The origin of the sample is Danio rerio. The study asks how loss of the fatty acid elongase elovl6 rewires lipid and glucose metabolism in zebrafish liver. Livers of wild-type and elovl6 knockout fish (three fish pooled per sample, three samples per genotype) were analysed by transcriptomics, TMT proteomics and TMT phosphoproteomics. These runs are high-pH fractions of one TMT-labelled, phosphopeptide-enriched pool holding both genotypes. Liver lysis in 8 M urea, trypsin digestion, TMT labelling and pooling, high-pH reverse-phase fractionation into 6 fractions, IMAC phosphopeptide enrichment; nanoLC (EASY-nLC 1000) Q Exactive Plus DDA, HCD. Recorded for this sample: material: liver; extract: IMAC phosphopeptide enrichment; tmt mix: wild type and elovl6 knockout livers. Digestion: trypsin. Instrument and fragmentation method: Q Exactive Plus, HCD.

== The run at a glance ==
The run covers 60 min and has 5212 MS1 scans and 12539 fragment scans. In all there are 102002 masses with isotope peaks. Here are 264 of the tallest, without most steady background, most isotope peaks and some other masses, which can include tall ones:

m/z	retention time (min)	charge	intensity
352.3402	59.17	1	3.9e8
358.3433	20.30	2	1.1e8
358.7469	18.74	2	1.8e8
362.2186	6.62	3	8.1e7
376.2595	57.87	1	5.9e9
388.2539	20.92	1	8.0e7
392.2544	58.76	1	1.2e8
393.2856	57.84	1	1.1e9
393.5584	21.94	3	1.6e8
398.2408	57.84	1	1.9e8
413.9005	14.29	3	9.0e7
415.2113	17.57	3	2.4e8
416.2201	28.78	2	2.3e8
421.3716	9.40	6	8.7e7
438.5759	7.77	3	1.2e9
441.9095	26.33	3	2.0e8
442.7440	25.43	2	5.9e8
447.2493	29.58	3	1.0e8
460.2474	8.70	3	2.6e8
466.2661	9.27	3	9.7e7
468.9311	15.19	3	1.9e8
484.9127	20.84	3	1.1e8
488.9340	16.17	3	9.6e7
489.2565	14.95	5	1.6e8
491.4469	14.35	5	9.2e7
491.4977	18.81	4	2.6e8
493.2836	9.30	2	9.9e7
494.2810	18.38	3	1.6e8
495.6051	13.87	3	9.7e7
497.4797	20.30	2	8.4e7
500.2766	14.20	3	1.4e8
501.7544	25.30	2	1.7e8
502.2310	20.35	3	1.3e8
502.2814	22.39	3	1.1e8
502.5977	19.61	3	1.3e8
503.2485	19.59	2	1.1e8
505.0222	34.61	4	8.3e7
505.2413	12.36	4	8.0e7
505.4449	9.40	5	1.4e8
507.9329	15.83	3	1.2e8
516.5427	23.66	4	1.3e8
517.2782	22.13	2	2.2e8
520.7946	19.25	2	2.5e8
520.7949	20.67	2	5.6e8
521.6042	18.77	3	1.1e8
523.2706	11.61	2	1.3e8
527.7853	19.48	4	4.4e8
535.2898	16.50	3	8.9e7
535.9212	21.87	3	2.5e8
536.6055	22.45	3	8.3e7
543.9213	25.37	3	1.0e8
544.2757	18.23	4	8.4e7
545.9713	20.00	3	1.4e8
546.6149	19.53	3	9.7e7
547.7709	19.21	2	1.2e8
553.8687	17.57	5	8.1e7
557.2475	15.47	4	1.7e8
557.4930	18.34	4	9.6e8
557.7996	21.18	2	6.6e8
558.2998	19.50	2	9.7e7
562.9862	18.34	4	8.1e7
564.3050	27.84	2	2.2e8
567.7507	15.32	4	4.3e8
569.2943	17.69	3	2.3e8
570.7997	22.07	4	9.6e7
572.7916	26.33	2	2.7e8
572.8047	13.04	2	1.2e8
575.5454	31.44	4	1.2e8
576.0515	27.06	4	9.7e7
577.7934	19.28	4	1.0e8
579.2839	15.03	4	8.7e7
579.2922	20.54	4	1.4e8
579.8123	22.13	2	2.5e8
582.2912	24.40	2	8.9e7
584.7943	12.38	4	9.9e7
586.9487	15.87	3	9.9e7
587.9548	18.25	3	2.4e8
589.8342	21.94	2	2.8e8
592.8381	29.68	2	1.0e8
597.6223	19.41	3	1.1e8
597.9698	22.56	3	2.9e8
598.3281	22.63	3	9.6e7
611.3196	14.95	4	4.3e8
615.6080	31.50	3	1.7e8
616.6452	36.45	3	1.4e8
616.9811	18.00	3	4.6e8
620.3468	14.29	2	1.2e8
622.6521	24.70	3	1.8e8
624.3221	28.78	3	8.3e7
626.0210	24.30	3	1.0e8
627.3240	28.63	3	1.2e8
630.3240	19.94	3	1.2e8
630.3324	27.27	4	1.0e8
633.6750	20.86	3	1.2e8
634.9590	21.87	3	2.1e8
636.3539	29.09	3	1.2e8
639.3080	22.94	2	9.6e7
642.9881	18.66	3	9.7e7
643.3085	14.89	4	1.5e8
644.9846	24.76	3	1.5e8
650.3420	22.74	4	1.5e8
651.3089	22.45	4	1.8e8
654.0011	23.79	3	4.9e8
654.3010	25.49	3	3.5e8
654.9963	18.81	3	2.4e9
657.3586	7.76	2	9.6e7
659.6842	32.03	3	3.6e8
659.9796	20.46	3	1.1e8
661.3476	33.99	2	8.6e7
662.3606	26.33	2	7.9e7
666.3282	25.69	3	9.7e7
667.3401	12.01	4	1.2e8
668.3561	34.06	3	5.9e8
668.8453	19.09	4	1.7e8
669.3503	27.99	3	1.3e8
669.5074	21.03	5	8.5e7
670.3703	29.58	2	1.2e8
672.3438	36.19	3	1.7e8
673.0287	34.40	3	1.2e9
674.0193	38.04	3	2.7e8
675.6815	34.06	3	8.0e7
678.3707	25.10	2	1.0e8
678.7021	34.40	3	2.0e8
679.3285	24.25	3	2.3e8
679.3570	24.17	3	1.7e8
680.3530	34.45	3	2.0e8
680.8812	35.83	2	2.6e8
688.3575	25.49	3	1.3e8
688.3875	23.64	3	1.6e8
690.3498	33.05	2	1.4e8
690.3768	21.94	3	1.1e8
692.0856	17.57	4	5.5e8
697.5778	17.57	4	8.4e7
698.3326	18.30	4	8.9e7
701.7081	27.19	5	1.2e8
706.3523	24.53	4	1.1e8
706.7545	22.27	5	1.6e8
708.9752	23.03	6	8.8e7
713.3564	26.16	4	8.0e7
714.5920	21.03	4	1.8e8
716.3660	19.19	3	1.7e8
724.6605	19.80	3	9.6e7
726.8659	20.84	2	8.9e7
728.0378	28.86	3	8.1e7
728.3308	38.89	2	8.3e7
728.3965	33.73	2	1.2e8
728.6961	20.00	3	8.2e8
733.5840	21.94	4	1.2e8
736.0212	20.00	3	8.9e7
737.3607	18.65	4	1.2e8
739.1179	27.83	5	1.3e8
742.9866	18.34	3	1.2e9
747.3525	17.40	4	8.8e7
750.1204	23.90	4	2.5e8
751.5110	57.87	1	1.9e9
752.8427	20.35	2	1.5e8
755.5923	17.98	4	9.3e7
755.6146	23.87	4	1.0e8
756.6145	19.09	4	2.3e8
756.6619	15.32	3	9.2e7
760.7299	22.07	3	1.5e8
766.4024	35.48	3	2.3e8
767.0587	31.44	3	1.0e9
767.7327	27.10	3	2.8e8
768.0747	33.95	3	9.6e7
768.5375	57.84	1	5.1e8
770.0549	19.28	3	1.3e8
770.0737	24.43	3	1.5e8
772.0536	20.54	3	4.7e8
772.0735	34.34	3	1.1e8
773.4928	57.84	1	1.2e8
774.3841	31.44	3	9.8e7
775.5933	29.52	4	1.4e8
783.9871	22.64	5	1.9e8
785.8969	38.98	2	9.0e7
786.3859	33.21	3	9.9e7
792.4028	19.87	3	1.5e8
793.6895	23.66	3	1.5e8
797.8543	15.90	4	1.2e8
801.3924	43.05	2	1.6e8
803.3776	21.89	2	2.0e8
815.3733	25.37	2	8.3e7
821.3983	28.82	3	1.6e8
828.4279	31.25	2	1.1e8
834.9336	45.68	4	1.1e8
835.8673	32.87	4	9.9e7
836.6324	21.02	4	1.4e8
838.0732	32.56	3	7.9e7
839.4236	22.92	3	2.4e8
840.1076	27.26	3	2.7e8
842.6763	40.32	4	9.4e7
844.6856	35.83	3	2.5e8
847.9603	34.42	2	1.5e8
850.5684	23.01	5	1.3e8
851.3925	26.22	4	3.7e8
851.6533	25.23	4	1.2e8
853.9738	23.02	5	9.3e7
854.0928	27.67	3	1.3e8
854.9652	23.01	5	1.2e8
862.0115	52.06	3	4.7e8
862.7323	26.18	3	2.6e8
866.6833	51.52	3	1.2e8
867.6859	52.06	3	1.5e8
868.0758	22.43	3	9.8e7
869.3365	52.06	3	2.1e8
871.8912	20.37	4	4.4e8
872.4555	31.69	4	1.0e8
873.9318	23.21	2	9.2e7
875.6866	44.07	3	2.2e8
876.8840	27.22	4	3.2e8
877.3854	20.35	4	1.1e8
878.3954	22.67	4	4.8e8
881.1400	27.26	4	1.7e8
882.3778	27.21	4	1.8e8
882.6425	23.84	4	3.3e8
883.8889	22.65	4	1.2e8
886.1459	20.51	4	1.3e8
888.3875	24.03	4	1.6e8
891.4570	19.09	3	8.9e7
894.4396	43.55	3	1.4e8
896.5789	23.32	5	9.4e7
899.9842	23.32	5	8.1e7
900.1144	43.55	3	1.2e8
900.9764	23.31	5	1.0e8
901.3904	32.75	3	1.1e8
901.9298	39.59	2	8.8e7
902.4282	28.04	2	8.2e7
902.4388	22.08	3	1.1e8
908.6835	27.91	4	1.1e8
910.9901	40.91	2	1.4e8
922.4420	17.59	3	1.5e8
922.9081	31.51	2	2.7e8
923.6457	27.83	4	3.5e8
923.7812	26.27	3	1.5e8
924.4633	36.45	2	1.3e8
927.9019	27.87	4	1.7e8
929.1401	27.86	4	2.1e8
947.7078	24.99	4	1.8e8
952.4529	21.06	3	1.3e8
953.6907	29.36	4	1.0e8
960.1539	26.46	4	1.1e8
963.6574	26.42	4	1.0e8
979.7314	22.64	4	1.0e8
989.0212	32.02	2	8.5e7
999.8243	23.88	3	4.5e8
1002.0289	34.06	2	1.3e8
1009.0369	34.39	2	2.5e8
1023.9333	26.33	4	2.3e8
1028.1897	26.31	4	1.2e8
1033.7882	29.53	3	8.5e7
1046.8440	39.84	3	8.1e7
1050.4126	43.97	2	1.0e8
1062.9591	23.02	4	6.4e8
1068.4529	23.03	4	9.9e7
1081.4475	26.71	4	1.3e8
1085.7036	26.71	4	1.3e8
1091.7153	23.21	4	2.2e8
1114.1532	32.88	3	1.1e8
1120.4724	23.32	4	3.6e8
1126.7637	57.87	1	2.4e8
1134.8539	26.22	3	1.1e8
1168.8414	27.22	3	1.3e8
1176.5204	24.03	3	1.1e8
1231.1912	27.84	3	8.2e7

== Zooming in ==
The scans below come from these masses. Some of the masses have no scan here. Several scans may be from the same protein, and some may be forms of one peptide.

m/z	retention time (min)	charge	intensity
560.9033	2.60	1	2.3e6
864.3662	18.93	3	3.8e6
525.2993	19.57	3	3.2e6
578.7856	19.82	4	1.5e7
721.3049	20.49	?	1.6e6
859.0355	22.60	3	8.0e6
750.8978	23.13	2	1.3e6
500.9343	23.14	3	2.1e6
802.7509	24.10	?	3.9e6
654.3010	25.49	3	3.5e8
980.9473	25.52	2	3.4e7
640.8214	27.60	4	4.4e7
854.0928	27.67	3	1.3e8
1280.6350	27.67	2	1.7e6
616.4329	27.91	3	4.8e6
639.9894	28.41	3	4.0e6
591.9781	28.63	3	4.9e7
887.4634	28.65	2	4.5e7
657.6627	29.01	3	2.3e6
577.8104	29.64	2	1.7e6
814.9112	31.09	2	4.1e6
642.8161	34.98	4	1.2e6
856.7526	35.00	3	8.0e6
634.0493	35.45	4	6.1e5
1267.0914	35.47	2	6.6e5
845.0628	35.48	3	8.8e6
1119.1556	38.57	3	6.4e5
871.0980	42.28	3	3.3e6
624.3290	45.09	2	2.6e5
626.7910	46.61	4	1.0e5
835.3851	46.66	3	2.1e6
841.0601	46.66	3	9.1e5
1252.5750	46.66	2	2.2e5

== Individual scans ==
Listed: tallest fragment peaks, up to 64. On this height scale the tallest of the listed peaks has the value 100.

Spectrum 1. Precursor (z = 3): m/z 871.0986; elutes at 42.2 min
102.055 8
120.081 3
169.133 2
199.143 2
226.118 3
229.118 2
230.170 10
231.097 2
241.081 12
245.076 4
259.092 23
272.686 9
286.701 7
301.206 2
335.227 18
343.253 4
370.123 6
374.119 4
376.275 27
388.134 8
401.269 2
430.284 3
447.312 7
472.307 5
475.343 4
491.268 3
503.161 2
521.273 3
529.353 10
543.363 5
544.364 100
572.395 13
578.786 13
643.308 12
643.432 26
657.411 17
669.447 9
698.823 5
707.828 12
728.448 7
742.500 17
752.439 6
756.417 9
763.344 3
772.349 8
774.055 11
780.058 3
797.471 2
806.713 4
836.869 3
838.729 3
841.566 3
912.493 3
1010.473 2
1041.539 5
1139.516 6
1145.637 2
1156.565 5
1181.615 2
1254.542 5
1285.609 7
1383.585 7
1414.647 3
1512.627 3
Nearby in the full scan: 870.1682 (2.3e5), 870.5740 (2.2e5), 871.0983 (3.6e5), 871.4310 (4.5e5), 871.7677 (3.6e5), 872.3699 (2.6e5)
Annotation: {"102.055": "imm(E)", "199.143": "internal VV", "229.118": "internal EV", "230.170": "tag ion", "231.097": "internal EE-28", "241.081": "internal EE-18", "245.076": "internal DE", "259.092": "internal EE", "272.686": "y3(2+)", "343.253": "b1", "370.123": "internal EEE-18", "374.119": "internal EDE", "376.275": "y1", "388.134": "internal EEE", "430.284": "b2", "447.312": "y2", "503.161": "internal EDEE", "529.353": "b3", "544.364": "y3", "643.432": "y4", "657.411": "b4", "728.448": "b5", "742.500": "y5", "797.471": "b6-98", "841.566": "y6", "912.493": "b7-98", "1010.473": "b7", "1041.539": "b8-98", "1139.516": "b8", "1156.565": "b9-98", "1254.542": "b9", "1285.609": "b10-98", "1383.585": "b10", "1414.647": "b11-98", "1512.627": "b11"}
Best candidate: [TMT6plex]-LSVQAS[Phospho]DEDEEEEVVVPAK[TMT6plex]
Conf.: high

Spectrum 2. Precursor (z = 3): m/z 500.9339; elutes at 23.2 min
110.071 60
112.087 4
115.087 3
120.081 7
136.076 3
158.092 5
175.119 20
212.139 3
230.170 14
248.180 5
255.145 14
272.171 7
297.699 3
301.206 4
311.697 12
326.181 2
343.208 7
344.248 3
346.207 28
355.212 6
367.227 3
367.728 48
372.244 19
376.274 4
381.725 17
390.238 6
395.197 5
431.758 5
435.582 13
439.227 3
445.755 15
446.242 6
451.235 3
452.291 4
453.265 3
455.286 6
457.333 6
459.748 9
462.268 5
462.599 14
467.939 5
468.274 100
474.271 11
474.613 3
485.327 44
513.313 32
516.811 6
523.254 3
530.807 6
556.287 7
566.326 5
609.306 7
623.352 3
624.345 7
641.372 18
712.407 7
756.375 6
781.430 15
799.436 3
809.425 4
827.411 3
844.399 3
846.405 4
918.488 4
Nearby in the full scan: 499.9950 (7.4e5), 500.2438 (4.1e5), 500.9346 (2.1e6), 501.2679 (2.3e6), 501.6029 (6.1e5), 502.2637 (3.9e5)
Annotation: {"110.071": "imm(H)", "112.087": "imm(R-17)", "158.092": "y1-17", "175.119": "y1", "230.170": "tag ion", "255.145": "y2-17", "272.171": "y2", "301.206": "b1", "311.697": "b4(2+)", "326.181": "y3-17", "343.208": "y3", "344.248": "a2", "346.207": "b5-98(2+)", "372.244": "b2", "381.725": "b6-98(2+)", "395.197": "b5(2+)", "445.755": "b7-98(2+)", "457.333": "a3", "459.748": "y9-98(2+)", "468.274": "precursor-98(3+)", "485.327": "b3", "513.313": "y5", "523.254": "b8(2+)", "530.807": "b9-98(2+)", "566.326": "b10-98(2+)", "624.345": "y6-17", "641.372": "y6", "712.407": "y7", "781.430": "y8-98", "918.488": "y9-98"}
Best candidate: [TMT6plex]-AALHS[Phospho]AQGLAPR
Conf.: high

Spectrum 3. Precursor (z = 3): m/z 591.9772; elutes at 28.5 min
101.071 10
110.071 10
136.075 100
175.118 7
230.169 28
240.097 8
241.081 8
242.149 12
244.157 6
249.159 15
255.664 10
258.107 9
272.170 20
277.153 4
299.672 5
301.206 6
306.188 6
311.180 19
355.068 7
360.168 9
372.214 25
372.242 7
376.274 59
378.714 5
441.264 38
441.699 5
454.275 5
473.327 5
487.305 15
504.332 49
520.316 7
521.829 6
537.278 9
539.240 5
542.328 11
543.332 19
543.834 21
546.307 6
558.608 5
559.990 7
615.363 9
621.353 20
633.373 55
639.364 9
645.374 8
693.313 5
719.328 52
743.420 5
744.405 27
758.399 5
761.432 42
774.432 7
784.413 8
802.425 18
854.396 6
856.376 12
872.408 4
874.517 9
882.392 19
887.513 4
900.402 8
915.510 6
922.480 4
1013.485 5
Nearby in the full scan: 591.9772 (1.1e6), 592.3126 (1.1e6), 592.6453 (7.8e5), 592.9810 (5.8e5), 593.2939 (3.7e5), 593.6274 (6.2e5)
Annotation: {"101.071": "imm(Q)", "136.075": "imm(Y)", "230.169": "tag ion", "240.097": "internal QE-18", "242.149": "internal IQ", "244.157": "y2-17(2+)", "249.159": "internal YI-28", "258.107": "internal QE", "277.153": "internal YI", "301.206": "b1", "372.214": "y4-18(2+)", "372.242": "b2", "376.274": "y1", "441.264": "b3-98", "487.305": "y2-17", "504.332": "y2", "539.240": "b3", "615.363": "y3-18", "633.373": "y3", "639.364": "b5-98", "719.328": "b5-18", "743.420": "y4-18", "744.405": "y4-17", "761.432": "y4", "802.425": "b6-98", "872.408": "a6", "874.517": "y5", "882.392": "b6-18", "900.402": "b6", "915.510": "b7-98", "1013.485": "b7"}
Best candidate: [TMT6plex]-AAS[Phospho]PTYIQEQK[TMT6plex]
Conf.: high

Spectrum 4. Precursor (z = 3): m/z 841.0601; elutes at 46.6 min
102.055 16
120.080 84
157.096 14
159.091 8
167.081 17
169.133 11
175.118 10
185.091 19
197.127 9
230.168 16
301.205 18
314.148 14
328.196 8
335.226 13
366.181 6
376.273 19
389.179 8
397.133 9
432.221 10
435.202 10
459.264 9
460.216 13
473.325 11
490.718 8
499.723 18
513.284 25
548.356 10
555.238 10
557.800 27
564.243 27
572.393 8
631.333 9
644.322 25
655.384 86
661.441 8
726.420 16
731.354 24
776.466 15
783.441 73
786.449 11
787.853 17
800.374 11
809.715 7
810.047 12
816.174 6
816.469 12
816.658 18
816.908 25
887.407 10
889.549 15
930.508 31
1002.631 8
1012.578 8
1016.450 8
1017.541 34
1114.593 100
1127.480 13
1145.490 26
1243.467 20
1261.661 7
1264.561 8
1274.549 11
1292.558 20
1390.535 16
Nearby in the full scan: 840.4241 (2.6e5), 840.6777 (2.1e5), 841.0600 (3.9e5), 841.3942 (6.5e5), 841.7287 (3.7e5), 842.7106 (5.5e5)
Annotation: {"102.055": "imm(E)", "120.080": "imm(F)", "169.133": "internal PV-28", "175.118": "y1", "197.127": "internal PV", "230.168": "tag ion", "301.205": "b1", "328.196": "y7(2+)", "459.264": "y5", "513.284": "b3", "644.322": "b4", "655.384": "y7", "726.420": "y8", "731.354": "b5", "783.441": "y9", "800.374": "b6-98", "887.407": "b7-98", "930.508": "y10", "1016.450": "b8-98", "1017.541": "y11", "1145.490": "b9-98", "1243.467": "b9", "1292.558": "b10-98", "1390.535": "b10"}
Best candidate: [TMT6plex]-APDMSS[Phospho]SEEFP[Oxidation]SFGAPVAAAAR selected as M+1
Conf.: high

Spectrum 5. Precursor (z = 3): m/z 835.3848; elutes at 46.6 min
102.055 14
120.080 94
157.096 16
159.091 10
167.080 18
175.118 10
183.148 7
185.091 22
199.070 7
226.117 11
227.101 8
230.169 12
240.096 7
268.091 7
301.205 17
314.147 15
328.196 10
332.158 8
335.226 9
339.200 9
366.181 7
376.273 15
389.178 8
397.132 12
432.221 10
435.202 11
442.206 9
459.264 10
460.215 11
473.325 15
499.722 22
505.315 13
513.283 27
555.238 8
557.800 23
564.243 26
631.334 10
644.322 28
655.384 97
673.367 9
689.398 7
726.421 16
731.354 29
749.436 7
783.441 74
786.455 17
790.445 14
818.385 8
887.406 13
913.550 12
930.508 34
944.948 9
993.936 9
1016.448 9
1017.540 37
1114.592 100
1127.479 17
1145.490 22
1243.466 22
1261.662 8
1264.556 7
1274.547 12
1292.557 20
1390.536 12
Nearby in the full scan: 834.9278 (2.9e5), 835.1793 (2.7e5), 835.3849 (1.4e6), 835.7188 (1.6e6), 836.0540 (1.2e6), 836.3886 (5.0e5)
Annotation: {"102.055": "imm(E)", "120.080": "imm(F)", "157.096": "internal PS-28", "167.080": "internal PS-18", "175.118": "y1", "185.091": "internal PS", "226.117": "internal GAP", "230.169": "tag ion", "301.205": "b1", "314.147": "internal FPS-18", "328.196": "y7(2+)", "332.158": "internal FPS", "339.200": "internal APVA", "389.178": "internal PSFG", "459.264": "y5", "460.215": "internal PSFGA", "513.283": "b3", "557.800": "y12(2+)", "631.334": "y13(2+)", "644.322": "b4", "655.384": "y7", "726.421": "y8", "731.354": "b5", "783.441": "y9", "818.385": "b6", "930.508": "y10", "1016.448": "b8-98", "1017.540": "y11", "1114.592": "y12", "1145.490": "b9-98", "1243.466": "b9", "1261.662": "y13", "1292.557": "b10-98", "1390.536": "b10"}
Best candidate: [TMT6plex]-APDMSSS[Phospho]EEFPSFGAPVAAAAR
Conf.: fairly high
Other candidates: [TMT6plex]-APDMSS[Phospho]SEEFPSFGAPVAAAAR (very low)
Localization is not certain.

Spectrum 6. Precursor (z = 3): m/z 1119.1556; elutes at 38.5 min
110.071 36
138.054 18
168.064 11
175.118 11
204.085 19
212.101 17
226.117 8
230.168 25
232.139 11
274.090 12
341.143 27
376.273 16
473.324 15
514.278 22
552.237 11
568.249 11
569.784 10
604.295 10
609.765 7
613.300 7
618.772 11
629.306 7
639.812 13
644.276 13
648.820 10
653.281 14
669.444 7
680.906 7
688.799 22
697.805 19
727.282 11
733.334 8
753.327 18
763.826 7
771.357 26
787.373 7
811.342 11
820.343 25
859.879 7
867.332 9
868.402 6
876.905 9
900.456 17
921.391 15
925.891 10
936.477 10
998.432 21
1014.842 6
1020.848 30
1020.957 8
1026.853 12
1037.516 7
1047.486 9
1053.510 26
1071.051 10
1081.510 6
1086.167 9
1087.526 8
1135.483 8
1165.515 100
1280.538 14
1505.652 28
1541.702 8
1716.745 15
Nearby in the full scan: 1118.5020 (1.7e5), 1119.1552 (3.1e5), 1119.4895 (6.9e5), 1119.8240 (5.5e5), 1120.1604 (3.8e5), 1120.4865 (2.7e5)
Annotation: {"110.071": "imm(H)", "175.118": "y1", "212.101": "internal NP", "226.117": "internal PQ", "230.168": "tag ion", "232.139": "y2", "341.143": "internal PQD", "514.278": "b3-98", "552.237": "internal PNPQD", "568.249": "b8(2+)", "569.784": "b9-98(2+)", "609.765": "b9-18(2+)", "613.300": "b10-98(2+)", "618.772": "b9(2+)", "629.306": "b4-98", "648.820": "b11-98(2+)", "653.281": "b10-18(2+)", "688.799": "b11-18(2+)", "697.805": "b11(2+)", "727.282": "b4", "733.334": "y6", "753.327": "y13(2+)", "771.357": "b13-98(2+)", "787.373": "b6-98", "811.342": "b13-18(2+)", "820.343": "b13(2+)", "867.332": "b6-18", "876.905": "b15-98(2+)", "900.456": "b7-98", "921.391": "y8", "925.891": "b15(2+)", "998.432": "b7", "1037.516": "b8-98", "1135.483": "b8", "1165.515": "y10", "1280.538": "y11", "1505.652": "y13", "1541.702": "b13-98", "1716.745": "y15"}
Best candidate: [TMT6plex]-TNS[Phospho]DSALHTSAMNPNPQDPFGMNQQMGR
Conf.: medium
Other candidates: [TMT6plex]-T[Phospho]NSDSALHTSAMNPNPQDPFGMNQQMGR (very low)
Localization is not certain.

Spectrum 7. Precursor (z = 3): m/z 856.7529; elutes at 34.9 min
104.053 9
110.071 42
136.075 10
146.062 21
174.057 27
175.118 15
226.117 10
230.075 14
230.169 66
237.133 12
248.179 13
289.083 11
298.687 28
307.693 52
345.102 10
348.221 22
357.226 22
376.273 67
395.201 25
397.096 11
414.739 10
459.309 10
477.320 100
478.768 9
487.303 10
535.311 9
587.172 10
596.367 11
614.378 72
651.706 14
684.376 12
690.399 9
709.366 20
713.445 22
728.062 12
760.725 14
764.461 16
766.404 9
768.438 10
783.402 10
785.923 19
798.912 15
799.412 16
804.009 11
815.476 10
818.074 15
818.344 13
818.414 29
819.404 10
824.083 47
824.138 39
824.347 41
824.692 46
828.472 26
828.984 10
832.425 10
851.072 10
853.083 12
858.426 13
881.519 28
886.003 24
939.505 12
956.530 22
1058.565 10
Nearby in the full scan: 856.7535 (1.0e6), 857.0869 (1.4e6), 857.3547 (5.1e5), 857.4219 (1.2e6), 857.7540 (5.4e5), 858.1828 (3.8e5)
Annotation: {"104.053": "imm(M)", "110.071": "imm(H)", "146.062": "a1", "174.057": "b1", "230.075": "internal DN", "230.169": "tag ion", "237.133": "internal VH", "289.083": "b2", "298.687": "y3-18(2+)", "307.693": "y3(2+)", "345.102": "internal DND", "348.221": "y4-18(2+)", "357.226": "y4(2+)", "376.273": "y1", "414.739": "y5(2+)", "459.309": "y2-18", "477.320": "y2", "478.768": "y6(2+)", "487.303": "internal EK[TMT6plex]", "535.311": "y7(2+)", "587.172": "b5-98", "596.367": "y3-18", "614.378": "y3", "713.445": "y4", "760.725": "y15(3+)", "764.461": "y9(2+)", "824.083": "precursor-98(3+)", "828.472": "y5", "828.984": "y10(2+)", "851.072": "precursor-17(3+)", "886.003": "y11(2+)", "939.505": "y6-17", "956.530": "y6"}
Best candidate: [Acetyl]-MDNDS[Phospho]INEK[TMT6plex]TLQDVHTK[TMT6plex]
Conf.: high

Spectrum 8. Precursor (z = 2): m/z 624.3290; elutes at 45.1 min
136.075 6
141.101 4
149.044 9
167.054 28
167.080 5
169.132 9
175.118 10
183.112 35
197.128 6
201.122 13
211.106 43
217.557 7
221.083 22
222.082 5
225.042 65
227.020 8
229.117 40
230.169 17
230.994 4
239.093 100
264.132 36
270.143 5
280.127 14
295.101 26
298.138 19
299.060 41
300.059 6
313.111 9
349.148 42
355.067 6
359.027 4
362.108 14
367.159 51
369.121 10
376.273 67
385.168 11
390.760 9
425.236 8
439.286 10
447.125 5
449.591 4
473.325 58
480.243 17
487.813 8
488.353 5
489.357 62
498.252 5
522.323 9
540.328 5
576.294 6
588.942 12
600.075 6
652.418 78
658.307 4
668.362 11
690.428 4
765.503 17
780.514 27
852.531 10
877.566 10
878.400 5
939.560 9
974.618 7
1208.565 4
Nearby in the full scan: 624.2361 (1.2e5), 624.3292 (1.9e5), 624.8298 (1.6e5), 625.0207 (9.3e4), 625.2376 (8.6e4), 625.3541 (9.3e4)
Annotation: {"136.075": "imm(Y)", "211.106": "b2-98", "230.169": "tag ion", "298.138": "b3-98", "376.273": "y1", "385.168": "b4-98", "489.357": "y2", "498.252": "b5-98", "652.418": "y3", "765.503": "y4", "852.531": "y5", "939.560": "y6"}
Best candidate: [Acetyl]-S[Phospho]VSSLYLK[TMT6plex]
Conf.: low
Other candidates: [Acetyl]-SVS[Phospho]SLYLK[TMT6plex] (low)
Localization is not certain.

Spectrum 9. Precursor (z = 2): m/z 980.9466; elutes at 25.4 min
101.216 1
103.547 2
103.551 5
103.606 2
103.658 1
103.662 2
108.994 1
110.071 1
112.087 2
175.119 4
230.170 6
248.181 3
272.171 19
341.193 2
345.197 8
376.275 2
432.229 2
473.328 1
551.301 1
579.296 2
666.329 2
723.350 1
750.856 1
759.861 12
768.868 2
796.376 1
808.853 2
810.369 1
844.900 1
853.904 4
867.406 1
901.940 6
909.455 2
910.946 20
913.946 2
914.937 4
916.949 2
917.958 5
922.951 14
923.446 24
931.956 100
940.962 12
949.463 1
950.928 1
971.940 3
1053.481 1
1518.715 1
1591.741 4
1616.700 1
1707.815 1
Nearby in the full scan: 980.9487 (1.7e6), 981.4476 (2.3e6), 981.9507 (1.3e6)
Annotation: {"112.087": "imm(R-17)", "175.119": "y1", "230.170": "tag ion", "272.171": "y2", "341.193": "y3-98", "345.197": "b1", "432.229": "b2", "551.301": "a3", "579.296": "b3", "666.329": "b4", "723.350": "b5", "759.861": "y15-98(2+)", "796.376": "b14-98(2+)", "808.853": "y15(2+)", "844.900": "b15-98(2+)", "867.406": "b7", "931.956": "precursor-98(2+)", "971.940": "precursor-18(2+)", "1053.481": "b8", "1518.715": "y15-98", "1591.741": "b14-98", "1616.700": "y15"}
Best candidate: [TMT6plex]-DSFSGSGWGAGQRS[Phospho]PR
Conf.: high

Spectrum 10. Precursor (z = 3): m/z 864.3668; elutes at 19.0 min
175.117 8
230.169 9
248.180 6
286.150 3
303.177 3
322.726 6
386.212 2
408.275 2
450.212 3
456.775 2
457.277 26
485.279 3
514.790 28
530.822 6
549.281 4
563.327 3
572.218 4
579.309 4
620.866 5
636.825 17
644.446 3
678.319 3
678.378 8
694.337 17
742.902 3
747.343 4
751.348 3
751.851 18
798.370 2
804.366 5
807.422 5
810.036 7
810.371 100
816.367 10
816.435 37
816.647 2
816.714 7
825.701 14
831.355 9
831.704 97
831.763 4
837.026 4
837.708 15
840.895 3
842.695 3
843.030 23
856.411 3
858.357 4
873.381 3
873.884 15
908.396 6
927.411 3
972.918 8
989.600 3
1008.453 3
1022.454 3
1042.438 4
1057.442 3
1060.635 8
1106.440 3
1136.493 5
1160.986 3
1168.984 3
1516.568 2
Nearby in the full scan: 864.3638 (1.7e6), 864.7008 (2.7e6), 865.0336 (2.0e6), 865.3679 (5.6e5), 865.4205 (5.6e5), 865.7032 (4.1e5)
Annotation: {"175.117": "y1", "230.169": "tag ion", "286.150": "y2-17", "303.177": "y2", "322.726": "b2(2+)", "386.212": "y3-64", "450.212": "y3", "457.277": "b5(2+)", "485.279": "y4-64", "514.790": "b6(2+)", "549.281": "y4", "579.309": "b7(2+)", "636.825": "b8(2+)", "644.446": "b2", "678.319": "y5", "694.337": "b9(2+)", "747.343": "y6-98", "751.851": "b10(2+)", "816.367": "b11(2+)", "831.704": "precursor-98(3+)", "843.030": "precursor-64(3+)", "858.357": "precursor-18(3+)", "873.884": "b12(2+)", "908.396": "b13-98(2+)", "972.918": "b14-98(2+)", "1022.454": "b15-98(2+)", "1106.440": "y9-98"}
Best candidate: [TMT6plex]-GK[TMT6plex]PGDDEDDDEDS[Phospho]EVM[Oxidation]QR
Conf.: high

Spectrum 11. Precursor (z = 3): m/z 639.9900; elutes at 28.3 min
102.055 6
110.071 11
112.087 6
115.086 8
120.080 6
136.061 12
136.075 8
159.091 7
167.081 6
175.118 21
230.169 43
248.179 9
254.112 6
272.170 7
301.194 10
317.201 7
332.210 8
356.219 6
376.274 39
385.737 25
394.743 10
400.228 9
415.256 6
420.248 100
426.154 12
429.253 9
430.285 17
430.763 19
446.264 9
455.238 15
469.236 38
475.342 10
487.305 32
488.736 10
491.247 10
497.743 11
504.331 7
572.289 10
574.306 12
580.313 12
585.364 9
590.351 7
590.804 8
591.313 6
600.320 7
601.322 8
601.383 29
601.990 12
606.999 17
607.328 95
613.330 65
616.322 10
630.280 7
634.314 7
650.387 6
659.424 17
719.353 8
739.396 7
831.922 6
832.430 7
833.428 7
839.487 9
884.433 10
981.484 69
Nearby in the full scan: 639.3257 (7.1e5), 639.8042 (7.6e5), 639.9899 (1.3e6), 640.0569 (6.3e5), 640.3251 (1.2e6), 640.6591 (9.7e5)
Annotation: {"112.087": "imm(R-17)", "159.091": "imm(W)", "175.118": "y1", "230.169": "tag ion", "317.201": "b1", "385.737": "b5(2+)", "420.248": "b6-98(2+)", "430.285": "b2", "469.236": "b6(2+)", "491.247": "y8(2+)", "572.289": "y4", "607.328": "precursor-98(3+)", "634.314": "precursor-17(3+)", "839.487": "b6-98", "884.433": "y7", "981.484": "y8"}
Best candidate: [TMT6plex]-SLPSRS[Phospho]PPNTPNWR
Conf.: high

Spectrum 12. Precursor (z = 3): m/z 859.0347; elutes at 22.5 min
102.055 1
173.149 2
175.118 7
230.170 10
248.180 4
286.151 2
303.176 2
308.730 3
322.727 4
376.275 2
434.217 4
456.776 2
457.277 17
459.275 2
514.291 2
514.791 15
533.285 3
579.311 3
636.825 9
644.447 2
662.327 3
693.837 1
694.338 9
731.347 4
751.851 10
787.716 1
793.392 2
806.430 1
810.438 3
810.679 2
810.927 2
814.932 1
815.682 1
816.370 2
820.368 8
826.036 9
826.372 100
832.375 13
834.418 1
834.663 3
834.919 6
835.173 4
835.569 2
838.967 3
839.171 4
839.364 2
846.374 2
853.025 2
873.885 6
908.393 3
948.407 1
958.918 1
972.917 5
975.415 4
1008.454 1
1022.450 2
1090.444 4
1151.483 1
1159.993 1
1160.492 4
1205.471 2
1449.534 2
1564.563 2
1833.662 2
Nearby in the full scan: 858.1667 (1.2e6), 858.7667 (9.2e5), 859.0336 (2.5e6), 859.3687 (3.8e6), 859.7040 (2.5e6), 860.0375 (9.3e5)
Against scan 10, this peptide measures about 16.00 Da lighter. Shared peaks include scan 10's b7(2+), b8(2+), b9(2+), b10(2+), b11(2+), b12(2+), y1 and y2. Moved by the same mass: that scan's y3 to 434.217, y4 to 533.285, y5 to 662.327.
Annotation: {"102.055": "imm(E)", "175.118": "y1", "230.170": "tag ion", "286.151": "y2-17", "303.176": "y2", "322.727": "b2(2+)", "434.217": "y3", "457.277": "b5(2+)", "514.791": "b6(2+)", "533.285": "y4", "579.311": "b7(2+)", "636.825": "b8(2+)", "644.447": "b2", "662.327": "y5", "694.338": "b9(2+)", "731.347": "y6-98", "751.851": "b10(2+)", "816.370": "b11(2+)", "826.372": "precursor-98(3+)", "846.374": "y7-98", "853.025": "precursor-18(3+)", "873.885": "b12(2+)", "908.393": "b13-98(2+)", "972.917": "b14-98(2+)", "975.415": "y8-98", "1022.450": "b15-98(2+)", "1090.444": "y9-98", "1205.471": "y10-98", "1449.534": "y12-98", "1564.563": "y13-98", "1833.662": "y16-98"}
Best candidate: [TMT6plex]-GK[TMT6plex]PGDDEDDDEDS[Phospho]EVMQR
Conf.: high

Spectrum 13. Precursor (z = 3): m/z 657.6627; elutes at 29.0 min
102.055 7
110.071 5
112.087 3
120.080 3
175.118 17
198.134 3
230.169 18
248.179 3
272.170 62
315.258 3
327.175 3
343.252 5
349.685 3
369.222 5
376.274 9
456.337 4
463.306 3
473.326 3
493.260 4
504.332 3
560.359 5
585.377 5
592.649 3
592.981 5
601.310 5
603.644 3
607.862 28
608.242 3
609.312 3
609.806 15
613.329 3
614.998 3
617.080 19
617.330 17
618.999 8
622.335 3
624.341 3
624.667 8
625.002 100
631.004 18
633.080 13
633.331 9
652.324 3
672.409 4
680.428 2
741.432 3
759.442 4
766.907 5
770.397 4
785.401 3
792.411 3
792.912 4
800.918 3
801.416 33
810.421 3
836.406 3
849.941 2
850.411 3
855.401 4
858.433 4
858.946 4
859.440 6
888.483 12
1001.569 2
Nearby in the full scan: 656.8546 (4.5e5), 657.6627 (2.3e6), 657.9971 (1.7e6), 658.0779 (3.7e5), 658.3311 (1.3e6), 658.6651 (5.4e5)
Annotation: {"102.055": "imm(E)", "112.087": "imm(R-17)", "175.118": "y1", "230.169": "tag ion", "272.170": "y2", "315.258": "a1", "343.252": "b1", "349.685": "y6-98(2+)", "456.337": "b2", "493.260": "y9-98(2+)", "585.377": "b3", "625.002": "precursor-98(3+)", "672.409": "b4", "741.432": "b5-18", "759.442": "b5", "766.907": "b12(2+)", "785.401": "y7-98", "801.416": "b13-98(2+)", "849.941": "b14-98(2+)", "850.411": "b13(2+)", "888.483": "b6", "1001.569": "b7"}
Best candidate: [TMT6plex]-LLESSELSSNSRS[Phospho]PR
Conf.: fairly high

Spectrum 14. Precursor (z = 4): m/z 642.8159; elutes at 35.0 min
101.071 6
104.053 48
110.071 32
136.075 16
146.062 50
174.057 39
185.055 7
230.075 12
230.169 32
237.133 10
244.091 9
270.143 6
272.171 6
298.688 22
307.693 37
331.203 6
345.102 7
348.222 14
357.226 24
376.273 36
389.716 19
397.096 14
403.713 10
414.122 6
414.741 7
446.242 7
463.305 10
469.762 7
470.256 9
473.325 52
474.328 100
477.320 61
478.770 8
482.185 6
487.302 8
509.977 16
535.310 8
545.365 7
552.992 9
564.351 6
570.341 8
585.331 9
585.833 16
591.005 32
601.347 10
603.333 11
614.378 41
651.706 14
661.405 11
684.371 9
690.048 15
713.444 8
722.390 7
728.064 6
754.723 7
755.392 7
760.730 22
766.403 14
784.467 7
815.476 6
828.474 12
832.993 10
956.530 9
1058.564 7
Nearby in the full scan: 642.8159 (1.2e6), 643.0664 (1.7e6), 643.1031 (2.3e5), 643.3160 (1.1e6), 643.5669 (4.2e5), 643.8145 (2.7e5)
Same neutral mass as scan 7, in a different charge state and at about the same time. Shared peaks include scan 7's y3(2+), y4, y4(2+), y5, y5(2+), y6, y6(2+) and y7(2+).
Annotation: {"101.071": "imm(Q)", "104.053": "imm(M)", "110.071": "imm(H)", "146.062": "a1", "174.057": "b1", "230.075": "internal DN", "230.169": "tag ion", "237.133": "internal VH", "244.091": "internal NE", "298.688": "y3-18(2+)", "307.693": "y3(2+)", "345.102": "internal DND", "348.222": "y4-18(2+)", "357.226": "y4(2+)", "376.273": "y1", "414.741": "y5(2+)", "469.762": "y6-18(2+)", "470.256": "y6-17(2+)", "477.320": "y2", "478.770": "y6(2+)", "487.302": "internal EK[TMT6plex]", "509.977": "y9(3+)", "535.310": "y7(2+)", "552.992": "y10(3+)", "585.833": "y8(2+)", "591.005": "y11(3+)", "601.347": "internal NEK[TMT6plex]", "614.378": "y3", "684.371": "y13(3+)", "713.444": "y4", "828.474": "y5", "956.530": "y6"}
Best candidate: [Acetyl]-MDNDS[Phospho]INEK[TMT6plex]TLQDVHTK[TMT6plex]
Conf.: high

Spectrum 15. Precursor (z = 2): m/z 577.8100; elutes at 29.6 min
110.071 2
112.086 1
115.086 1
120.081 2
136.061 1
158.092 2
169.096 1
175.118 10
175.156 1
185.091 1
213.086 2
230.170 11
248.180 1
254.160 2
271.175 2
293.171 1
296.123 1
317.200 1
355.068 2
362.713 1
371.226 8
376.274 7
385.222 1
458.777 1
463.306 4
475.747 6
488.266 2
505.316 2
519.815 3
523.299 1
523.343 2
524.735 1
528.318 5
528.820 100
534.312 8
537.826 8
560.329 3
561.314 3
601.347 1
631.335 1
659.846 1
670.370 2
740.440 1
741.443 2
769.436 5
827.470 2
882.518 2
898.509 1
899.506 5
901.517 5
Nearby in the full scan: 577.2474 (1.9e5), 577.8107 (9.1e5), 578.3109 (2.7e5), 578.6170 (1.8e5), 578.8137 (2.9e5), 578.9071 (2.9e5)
Annotation: {"112.086": "imm(R-17)", "158.092": "y1-17", "175.118": "y1", "230.170": "tag ion", "271.175": "y2-17", "317.200": "b1", "488.266": "b3", "528.820": "precursor-98(2+)", "601.347": "b4", "670.370": "b5-98", "740.440": "y7-98", "769.436": "b6-98", "882.518": "b7-98"}
Best candidate: [TMT6plex]-SGNLS[Phospho]VLR
Conf.: high

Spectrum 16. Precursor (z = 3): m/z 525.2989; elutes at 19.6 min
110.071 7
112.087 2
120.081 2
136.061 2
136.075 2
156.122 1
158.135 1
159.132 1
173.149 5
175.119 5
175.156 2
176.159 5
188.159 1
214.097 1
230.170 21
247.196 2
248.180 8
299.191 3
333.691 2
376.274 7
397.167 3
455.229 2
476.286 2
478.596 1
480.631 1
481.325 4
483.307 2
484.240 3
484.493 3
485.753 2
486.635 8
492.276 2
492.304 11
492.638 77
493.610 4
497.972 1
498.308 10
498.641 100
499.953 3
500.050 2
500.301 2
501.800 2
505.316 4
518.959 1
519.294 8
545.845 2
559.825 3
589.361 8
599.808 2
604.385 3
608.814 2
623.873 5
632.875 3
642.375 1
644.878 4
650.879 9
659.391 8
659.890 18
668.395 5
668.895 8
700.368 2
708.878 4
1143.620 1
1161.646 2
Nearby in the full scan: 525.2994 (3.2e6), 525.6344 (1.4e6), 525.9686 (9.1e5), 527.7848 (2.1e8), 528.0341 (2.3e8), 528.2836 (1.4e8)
Annotation: {"230.170": "tag ion", "376.274": "y1", "397.167": "b1", "485.753": "b4(2+)", "492.638": "precursor-98(3+)", "505.316": "y2", "519.294": "precursor-18(3+)", "545.845": "y5(2+)", "589.361": "y6(2+)", "599.808": "b6(2+)", "604.385": "y3"}
Best candidate: [TMT6plex]-S[Phospho]SK[TMT6plex]EVEK[TMT6plex]
Conf.: fairly high

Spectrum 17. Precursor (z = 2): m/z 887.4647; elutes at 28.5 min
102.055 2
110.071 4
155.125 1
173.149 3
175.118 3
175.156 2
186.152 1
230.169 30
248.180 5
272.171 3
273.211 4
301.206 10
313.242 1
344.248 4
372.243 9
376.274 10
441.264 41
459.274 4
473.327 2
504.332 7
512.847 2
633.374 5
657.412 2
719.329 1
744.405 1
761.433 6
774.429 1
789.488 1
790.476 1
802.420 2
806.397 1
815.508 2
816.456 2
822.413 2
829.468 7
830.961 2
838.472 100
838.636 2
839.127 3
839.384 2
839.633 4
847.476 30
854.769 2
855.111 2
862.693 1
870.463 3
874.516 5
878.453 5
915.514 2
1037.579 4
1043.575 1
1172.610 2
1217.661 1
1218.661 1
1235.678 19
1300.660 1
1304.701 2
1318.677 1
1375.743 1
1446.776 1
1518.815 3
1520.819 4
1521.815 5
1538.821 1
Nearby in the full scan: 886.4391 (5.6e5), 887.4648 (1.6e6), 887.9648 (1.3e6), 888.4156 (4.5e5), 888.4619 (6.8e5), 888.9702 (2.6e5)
Same neutral mass as scan 3, in a different charge state and at about the same time. Recurring here: scan 3's b1, b2, y1, y2, y3, y4 and y5.
Annotation: {"102.055": "imm(E)", "230.169": "tag ion", "273.211": "a1", "301.206": "b1", "344.248": "a2", "372.243": "b2", "376.274": "y1", "441.264": "b3-98", "504.332": "y2", "633.374": "y3", "719.329": "b5-18", "744.405": "y4-17", "761.433": "y4", "802.420": "b6-98", "838.472": "precursor-98(2+)", "874.516": "y5", "878.453": "precursor-18(2+)", "915.514": "b7-98", "1037.579": "y6", "1043.575": "b8-98", "1172.610": "b9-98", "1217.661": "y8-18", "1218.661": "y8-17", "1235.678": "y8", "1300.660": "b10-98", "1304.701": "y9-98", "1375.743": "y10-98"}
Best candidate: [TMT6plex]-AAS[Phospho]PTYIQEQK[TMT6plex]
Conf.: high

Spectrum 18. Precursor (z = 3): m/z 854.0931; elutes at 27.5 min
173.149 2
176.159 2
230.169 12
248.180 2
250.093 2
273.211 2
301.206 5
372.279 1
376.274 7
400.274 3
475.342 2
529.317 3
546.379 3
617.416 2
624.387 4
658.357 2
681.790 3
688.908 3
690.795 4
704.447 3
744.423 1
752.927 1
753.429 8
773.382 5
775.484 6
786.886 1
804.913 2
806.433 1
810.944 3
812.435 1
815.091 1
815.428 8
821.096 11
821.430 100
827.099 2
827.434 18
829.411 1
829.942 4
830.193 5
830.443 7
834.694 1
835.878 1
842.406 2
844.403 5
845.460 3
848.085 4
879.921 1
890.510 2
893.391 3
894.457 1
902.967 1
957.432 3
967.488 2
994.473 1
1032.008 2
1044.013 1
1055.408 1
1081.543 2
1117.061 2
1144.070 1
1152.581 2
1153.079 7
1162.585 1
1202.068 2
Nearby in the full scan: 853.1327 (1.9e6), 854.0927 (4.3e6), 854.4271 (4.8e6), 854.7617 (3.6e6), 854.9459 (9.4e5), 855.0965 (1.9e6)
Annotation: {"230.169": "tag ion", "273.211": "a1", "301.206": "b1", "372.279": "a2", "376.274": "y1", "400.274": "b2", "475.342": "y2", "529.317": "b3", "546.379": "y3", "617.416": "y4", "624.387": "y8(2+)", "658.357": "b4", "688.908": "y9(2+)", "704.447": "y5", "744.423": "y10-18(2+)", "753.429": "y10(2+)", "773.382": "b5", "775.484": "y6", "786.886": "b10-98(2+)", "810.944": "y11(2+)", "821.430": "precursor-98(3+)", "835.878": "b10(2+)", "842.406": "b6-98", "844.403": "b11-98(2+)", "845.460": "y12-98(2+)", "848.085": "precursor-18(3+)", "879.921": "b12-98(2+)", "890.510": "y7", "893.391": "b11(2+)", "902.967": "y13-98(2+)", "957.432": "b7-98", "967.488": "y14-98(2+)", "994.473": "b15-98(2+)", "1032.008": "y15-98(2+)", "1044.013": "b16-98(2+)", "1055.408": "b7", "1081.543": "y16-98(2+)"}
Best candidate: [TMT6plex]-AVEEDS[Phospho]DEEK[TMT6plex]DASAAVK[TMT6plex]
Conf.: high

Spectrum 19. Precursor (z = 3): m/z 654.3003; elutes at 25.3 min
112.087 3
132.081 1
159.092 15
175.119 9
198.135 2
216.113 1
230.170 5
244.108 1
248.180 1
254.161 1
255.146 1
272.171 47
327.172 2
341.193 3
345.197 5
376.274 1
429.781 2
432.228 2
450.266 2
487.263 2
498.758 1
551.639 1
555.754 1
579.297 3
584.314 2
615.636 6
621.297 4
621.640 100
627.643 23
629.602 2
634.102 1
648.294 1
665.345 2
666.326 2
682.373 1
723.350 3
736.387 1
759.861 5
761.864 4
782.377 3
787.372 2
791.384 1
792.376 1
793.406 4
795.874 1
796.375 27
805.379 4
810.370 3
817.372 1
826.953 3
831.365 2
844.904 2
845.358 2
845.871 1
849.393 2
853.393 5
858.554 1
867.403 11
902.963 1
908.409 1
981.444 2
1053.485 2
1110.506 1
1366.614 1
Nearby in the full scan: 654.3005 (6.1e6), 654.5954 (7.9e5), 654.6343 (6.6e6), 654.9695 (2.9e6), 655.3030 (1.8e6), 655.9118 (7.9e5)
The same neutral mass as scan 9, in a different charge state and at about the same time. Shared peaks include scan 9's b2, b3, b4, b5, b7, b8, y1 and y2.
Annotation: {"112.087": "imm(R-17)", "159.092": "imm(W)", "175.119": "y1", "216.113": "internal GW-28", "230.170": "tag ion", "244.108": "internal GW", "254.161": "y2-18", "255.146": "y2-17", "272.171": "y2", "341.193": "y3-98", "345.197": "b1", "432.228": "b2", "498.758": "y9-98(2+)", "579.297": "b3", "621.640": "precursor-98(3+)", "666.326": "b4", "682.373": "y6-98", "723.350": "b5", "759.861": "y15-98(2+)", "761.864": "b13(2+)", "792.376": "b6-18", "796.375": "b14-98(2+)", "844.904": "b15-98(2+)", "845.358": "b14(2+)", "849.393": "b7-18", "867.403": "b7", "908.409": "y8", "1053.485": "b8", "1110.506": "b9", "1366.614": "b12"}
Best candidate: [TMT6plex]-DSFSGSGWGAGQRS[Phospho]PR
Conf.: high

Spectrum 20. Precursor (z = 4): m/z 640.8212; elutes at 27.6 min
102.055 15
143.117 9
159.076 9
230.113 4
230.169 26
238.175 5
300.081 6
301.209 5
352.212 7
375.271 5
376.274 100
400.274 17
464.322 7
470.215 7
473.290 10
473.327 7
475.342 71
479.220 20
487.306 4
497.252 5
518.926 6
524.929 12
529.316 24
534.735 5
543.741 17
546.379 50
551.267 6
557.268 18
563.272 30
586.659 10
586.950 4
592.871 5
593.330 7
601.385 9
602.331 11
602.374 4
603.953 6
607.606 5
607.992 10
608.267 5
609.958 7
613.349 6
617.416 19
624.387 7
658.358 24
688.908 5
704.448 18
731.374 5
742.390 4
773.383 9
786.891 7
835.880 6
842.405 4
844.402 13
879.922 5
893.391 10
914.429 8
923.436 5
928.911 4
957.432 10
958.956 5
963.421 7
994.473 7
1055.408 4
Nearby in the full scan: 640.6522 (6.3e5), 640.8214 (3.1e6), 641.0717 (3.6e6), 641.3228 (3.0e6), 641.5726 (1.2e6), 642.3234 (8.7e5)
The same neutral mass as scan 18, in a different charge state and at about the same time. Shared peaks include scan 18's b11(2+), y1, y2, y3, y4, y5, y8(2+) and y9(2+).
Annotation: {"102.055": "imm(E)", "159.076": "internal AS", "230.113": "internal ASA", "230.169": "tag ion", "238.175": "y2(2+)", "301.209": "b1", "376.274": "y1", "400.274": "b2", "473.290": "internal K[TMT6plex]D", "475.342": "y2", "487.306": "internal EK[TMT6plex]", "529.316": "b3", "546.379": "y3", "602.331": "internal EK[TMT6plex]D", "617.416": "y4", "624.387": "y8(2+)", "658.358": "b4", "688.908": "y9(2+)", "704.448": "y5", "731.374": "internal DEEK[TMT6plex]", "773.383": "b5", "786.891": "b10-98(2+)", "835.880": "b10(2+)", "842.405": "b6-98", "844.402": "b11-98(2+)", "879.922": "b12-98(2+)", "893.391": "b11(2+)", "923.436": "b13-98(2+)", "928.911": "b12(2+)", "957.432": "b7-98", "958.956": "b14-98(2+)", "963.421": "b13-18(2+)", "994.473": "b15-98(2+)", "1055.408": "b7"}
Best candidate: [TMT6plex]-AVEEDS[Phospho]DEEK[TMT6plex]DASAAVK[TMT6plex]
Conf.: high

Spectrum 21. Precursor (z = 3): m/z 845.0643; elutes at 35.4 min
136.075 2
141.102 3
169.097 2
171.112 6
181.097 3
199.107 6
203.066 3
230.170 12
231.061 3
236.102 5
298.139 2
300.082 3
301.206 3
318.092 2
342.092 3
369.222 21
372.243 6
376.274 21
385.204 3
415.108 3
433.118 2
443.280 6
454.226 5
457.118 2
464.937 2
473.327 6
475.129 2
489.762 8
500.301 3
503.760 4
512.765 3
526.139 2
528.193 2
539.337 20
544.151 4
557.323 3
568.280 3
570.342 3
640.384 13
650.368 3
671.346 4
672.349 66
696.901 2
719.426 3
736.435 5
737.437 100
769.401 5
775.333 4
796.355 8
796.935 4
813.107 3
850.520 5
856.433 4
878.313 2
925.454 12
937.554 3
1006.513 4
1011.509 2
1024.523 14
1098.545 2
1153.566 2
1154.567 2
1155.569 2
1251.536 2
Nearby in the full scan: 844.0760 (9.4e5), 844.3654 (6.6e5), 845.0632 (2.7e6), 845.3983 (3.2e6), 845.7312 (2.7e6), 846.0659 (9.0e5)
Annotation: {"136.075": "imm(Y)", "171.112": "internal PT-28", "181.097": "internal PT-18", "199.107": "internal PT", "203.066": "internal DS", "230.170": "tag ion", "231.061": "internal DD", "300.082": "internal DDS-18", "301.206": "b1", "318.092": "internal DDS", "369.222": "y4(2+)", "372.243": "b2", "376.274": "y1", "433.118": "internal DDDS", "443.280": "b3", "475.129": "internal EDDD", "500.301": "b4", "539.337": "y2", "557.323": "b5", "640.384": "y3", "672.349": "b6", "719.426": "y4-18", "737.437": "y4", "769.401": "b7", "850.520": "y5", "856.433": "b8", "925.454": "b9-98", "937.554": "y6", "1024.523": "b10-98", "1153.566": "b11-98", "1154.567": "b11-98 isotope", "1155.569": "b11-98 2nd isotope", "1251.536": "b11"}
Best candidate: [TMT6plex]-AAAGGDPSS[Phospho]VEDDDSLPTYK[TMT6plex]
Conf.: high

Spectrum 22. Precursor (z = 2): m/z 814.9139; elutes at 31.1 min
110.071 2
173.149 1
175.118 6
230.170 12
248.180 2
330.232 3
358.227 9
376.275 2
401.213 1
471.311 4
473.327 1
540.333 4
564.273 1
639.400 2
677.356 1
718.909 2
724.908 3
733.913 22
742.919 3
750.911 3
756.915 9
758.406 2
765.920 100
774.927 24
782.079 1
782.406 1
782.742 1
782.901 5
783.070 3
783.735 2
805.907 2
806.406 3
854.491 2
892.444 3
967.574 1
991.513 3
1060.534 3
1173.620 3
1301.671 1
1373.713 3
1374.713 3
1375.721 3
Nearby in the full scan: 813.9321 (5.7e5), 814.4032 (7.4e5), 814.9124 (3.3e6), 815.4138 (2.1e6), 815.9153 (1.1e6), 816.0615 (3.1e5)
Annotation: {"175.118": "y1", "230.170": "tag ion", "330.232": "a1", "358.227": "b1", "471.311": "b2", "540.333": "b3-98", "564.273": "y5", "639.400": "b4-98", "677.356": "y6", "765.920": "precursor-98(2+)", "805.907": "precursor-18(2+)", "806.406": "precursor-17(2+)", "854.491": "b6-98", "892.444": "y8", "967.574": "b7-98", "991.513": "y9", "1060.534": "y10-98", "1173.620": "y11-98"}
Best candidate: [TMT6plex]-QLS[Phospho]VSQLSSSQR
Conf.: high

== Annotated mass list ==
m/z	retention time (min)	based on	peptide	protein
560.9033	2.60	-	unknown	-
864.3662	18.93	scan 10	[TMT6plex]-GK[TMT6plex]PGDDEDDDEDS[Phospho]EVM[Oxidation]QR	abcf1
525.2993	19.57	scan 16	[TMT6plex]-S[Phospho]SK[TMT6plex]EVEK[TMT6plex]	abcf1
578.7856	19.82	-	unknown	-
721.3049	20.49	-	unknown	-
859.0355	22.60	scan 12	[TMT6plex]-GK[TMT6plex]PGDDEDDDEDS[Phospho]EVMQR	abcf1
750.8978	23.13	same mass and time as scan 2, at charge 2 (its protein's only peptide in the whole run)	[TMT6plex]-AALHS[Phospho]AQGLAPR	ttn.2 (rests on one peptide)
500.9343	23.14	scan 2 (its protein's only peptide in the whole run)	[TMT6plex]-AALHS[Phospho]AQGLAPR	ttn.2 (rests on one peptide)
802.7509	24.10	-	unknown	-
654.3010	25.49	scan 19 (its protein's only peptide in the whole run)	[TMT6plex]-DSFSGSGWGAGQRS[Phospho]PR	akap8l (rests on one peptide)
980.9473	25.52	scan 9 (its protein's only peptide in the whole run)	[TMT6plex]-DSFSGSGWGAGQRS[Phospho]PR	akap8l (rests on one peptide)
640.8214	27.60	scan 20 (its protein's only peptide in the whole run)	[TMT6plex]-AVEEDS[Phospho]DEEK[TMT6plex]DASAAVK[TMT6plex]	rrp8 (rests on one peptide)
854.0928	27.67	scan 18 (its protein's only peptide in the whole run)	[TMT6plex]-AVEEDS[Phospho]DEEK[TMT6plex]DASAAVK[TMT6plex]	rrp8 (rests on one peptide)
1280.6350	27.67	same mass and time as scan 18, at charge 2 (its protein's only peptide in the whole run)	[TMT6plex]-AVEEDS[Phospho]DEEK[TMT6plex]DASAAVK[TMT6plex]	rrp8 (rests on one peptide)
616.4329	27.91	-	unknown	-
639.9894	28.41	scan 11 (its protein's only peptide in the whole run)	[TMT6plex]-SLPSRS[Phospho]PPNTPNWR	ptpn3 (rests on one peptide)
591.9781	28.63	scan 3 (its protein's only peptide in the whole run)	[TMT6plex]-AAS[Phospho]PTYIQEQK[TMT6plex]	kri1 (rests on one peptide)
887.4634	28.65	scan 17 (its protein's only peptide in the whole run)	[TMT6plex]-AAS[Phospho]PTYIQEQK[TMT6plex]	kri1 (rests on one peptide)
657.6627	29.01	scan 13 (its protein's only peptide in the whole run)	[TMT6plex]-LLESSELSSNSRS[Phospho]PR	si:dkey-100n23.3 (rests on one peptide)
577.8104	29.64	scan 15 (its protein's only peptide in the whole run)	[TMT6plex]-SGNLS[Phospho]VLR	lima1b (rests on one peptide)
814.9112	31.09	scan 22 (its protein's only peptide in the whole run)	[TMT6plex]-QLS[Phospho]VSQLSSSQR	fgd (rests on one peptide)
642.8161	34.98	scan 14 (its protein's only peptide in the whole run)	[Acetyl]-MDNDS[Phospho]INEK[TMT6plex]TLQDVHTK[TMT6plex]	cav1 (rests on one peptide)
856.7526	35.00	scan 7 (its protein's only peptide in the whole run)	[Acetyl]-MDNDS[Phospho]INEK[TMT6plex]TLQDVHTK[TMT6plex]	cav1 (rests on one peptide)
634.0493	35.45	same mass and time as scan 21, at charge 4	[TMT6plex]-AAAGGDPSS[Phospho]VEDDDSLPTYK[TMT6plex]	hdlbpa
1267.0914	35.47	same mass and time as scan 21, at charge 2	[TMT6plex]-AAAGGDPSS[Phospho]VEDDDSLPTYK[TMT6plex]	hdlbpa
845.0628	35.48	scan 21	[TMT6plex]-AAAGGDPSS[Phospho]VEDDDSLPTYK[TMT6plex]	hdlbpa
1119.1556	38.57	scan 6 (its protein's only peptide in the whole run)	[TMT6plex]-TNS[Phospho]DSALHTSAMNPNPQDPFGMNQQMGR (site uncertain)	crtc3 (rests on one peptide)
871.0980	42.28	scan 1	[TMT6plex]-LSVQAS[Phospho]DEDEEEEVVVPAK[TMT6plex]	abcf1
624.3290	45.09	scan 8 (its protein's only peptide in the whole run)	[Acetyl]-S[Phospho]VSSLYLK[TMT6plex] (site uncertain)	Uncharacterized protein isoform X1 (A0AC58JKZ7) (rests on one peptide)
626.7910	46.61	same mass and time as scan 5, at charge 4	[TMT6plex]-APDMSSS[Phospho]EEFPSFGAPVAAAAR (site uncertain)	hdlbpa
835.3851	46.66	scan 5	[TMT6plex]-APDMSSS[Phospho]EEFPSFGAPVAAAAR (site uncertain)	hdlbpa
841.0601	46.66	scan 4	[TMT6plex]-APDMSS[Phospho]SEEFP[Oxidation]SFGAPVAAAAR selected as M+1	hdlbpa
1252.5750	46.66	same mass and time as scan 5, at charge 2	[TMT6plex]-APDMSSS[Phospho]EEFPSFGAPVAAAAR (site uncertain)	hdlbpa

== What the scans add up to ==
- Scans 1, 10, 12 and 16: 3 peptides of ATP-binding cassette sub-family F member 1 (abcf1, Q6NV15). These scans cover residues 72-89, 93-111 and 154-160 of its 877 residues.
- Scans 4, 5 and 21: 2 peptides of Vigilin (hdlbpa, A0A8M2BDG6). These scans cover residues 26-45 and 1242-1263 of its 1272 residues.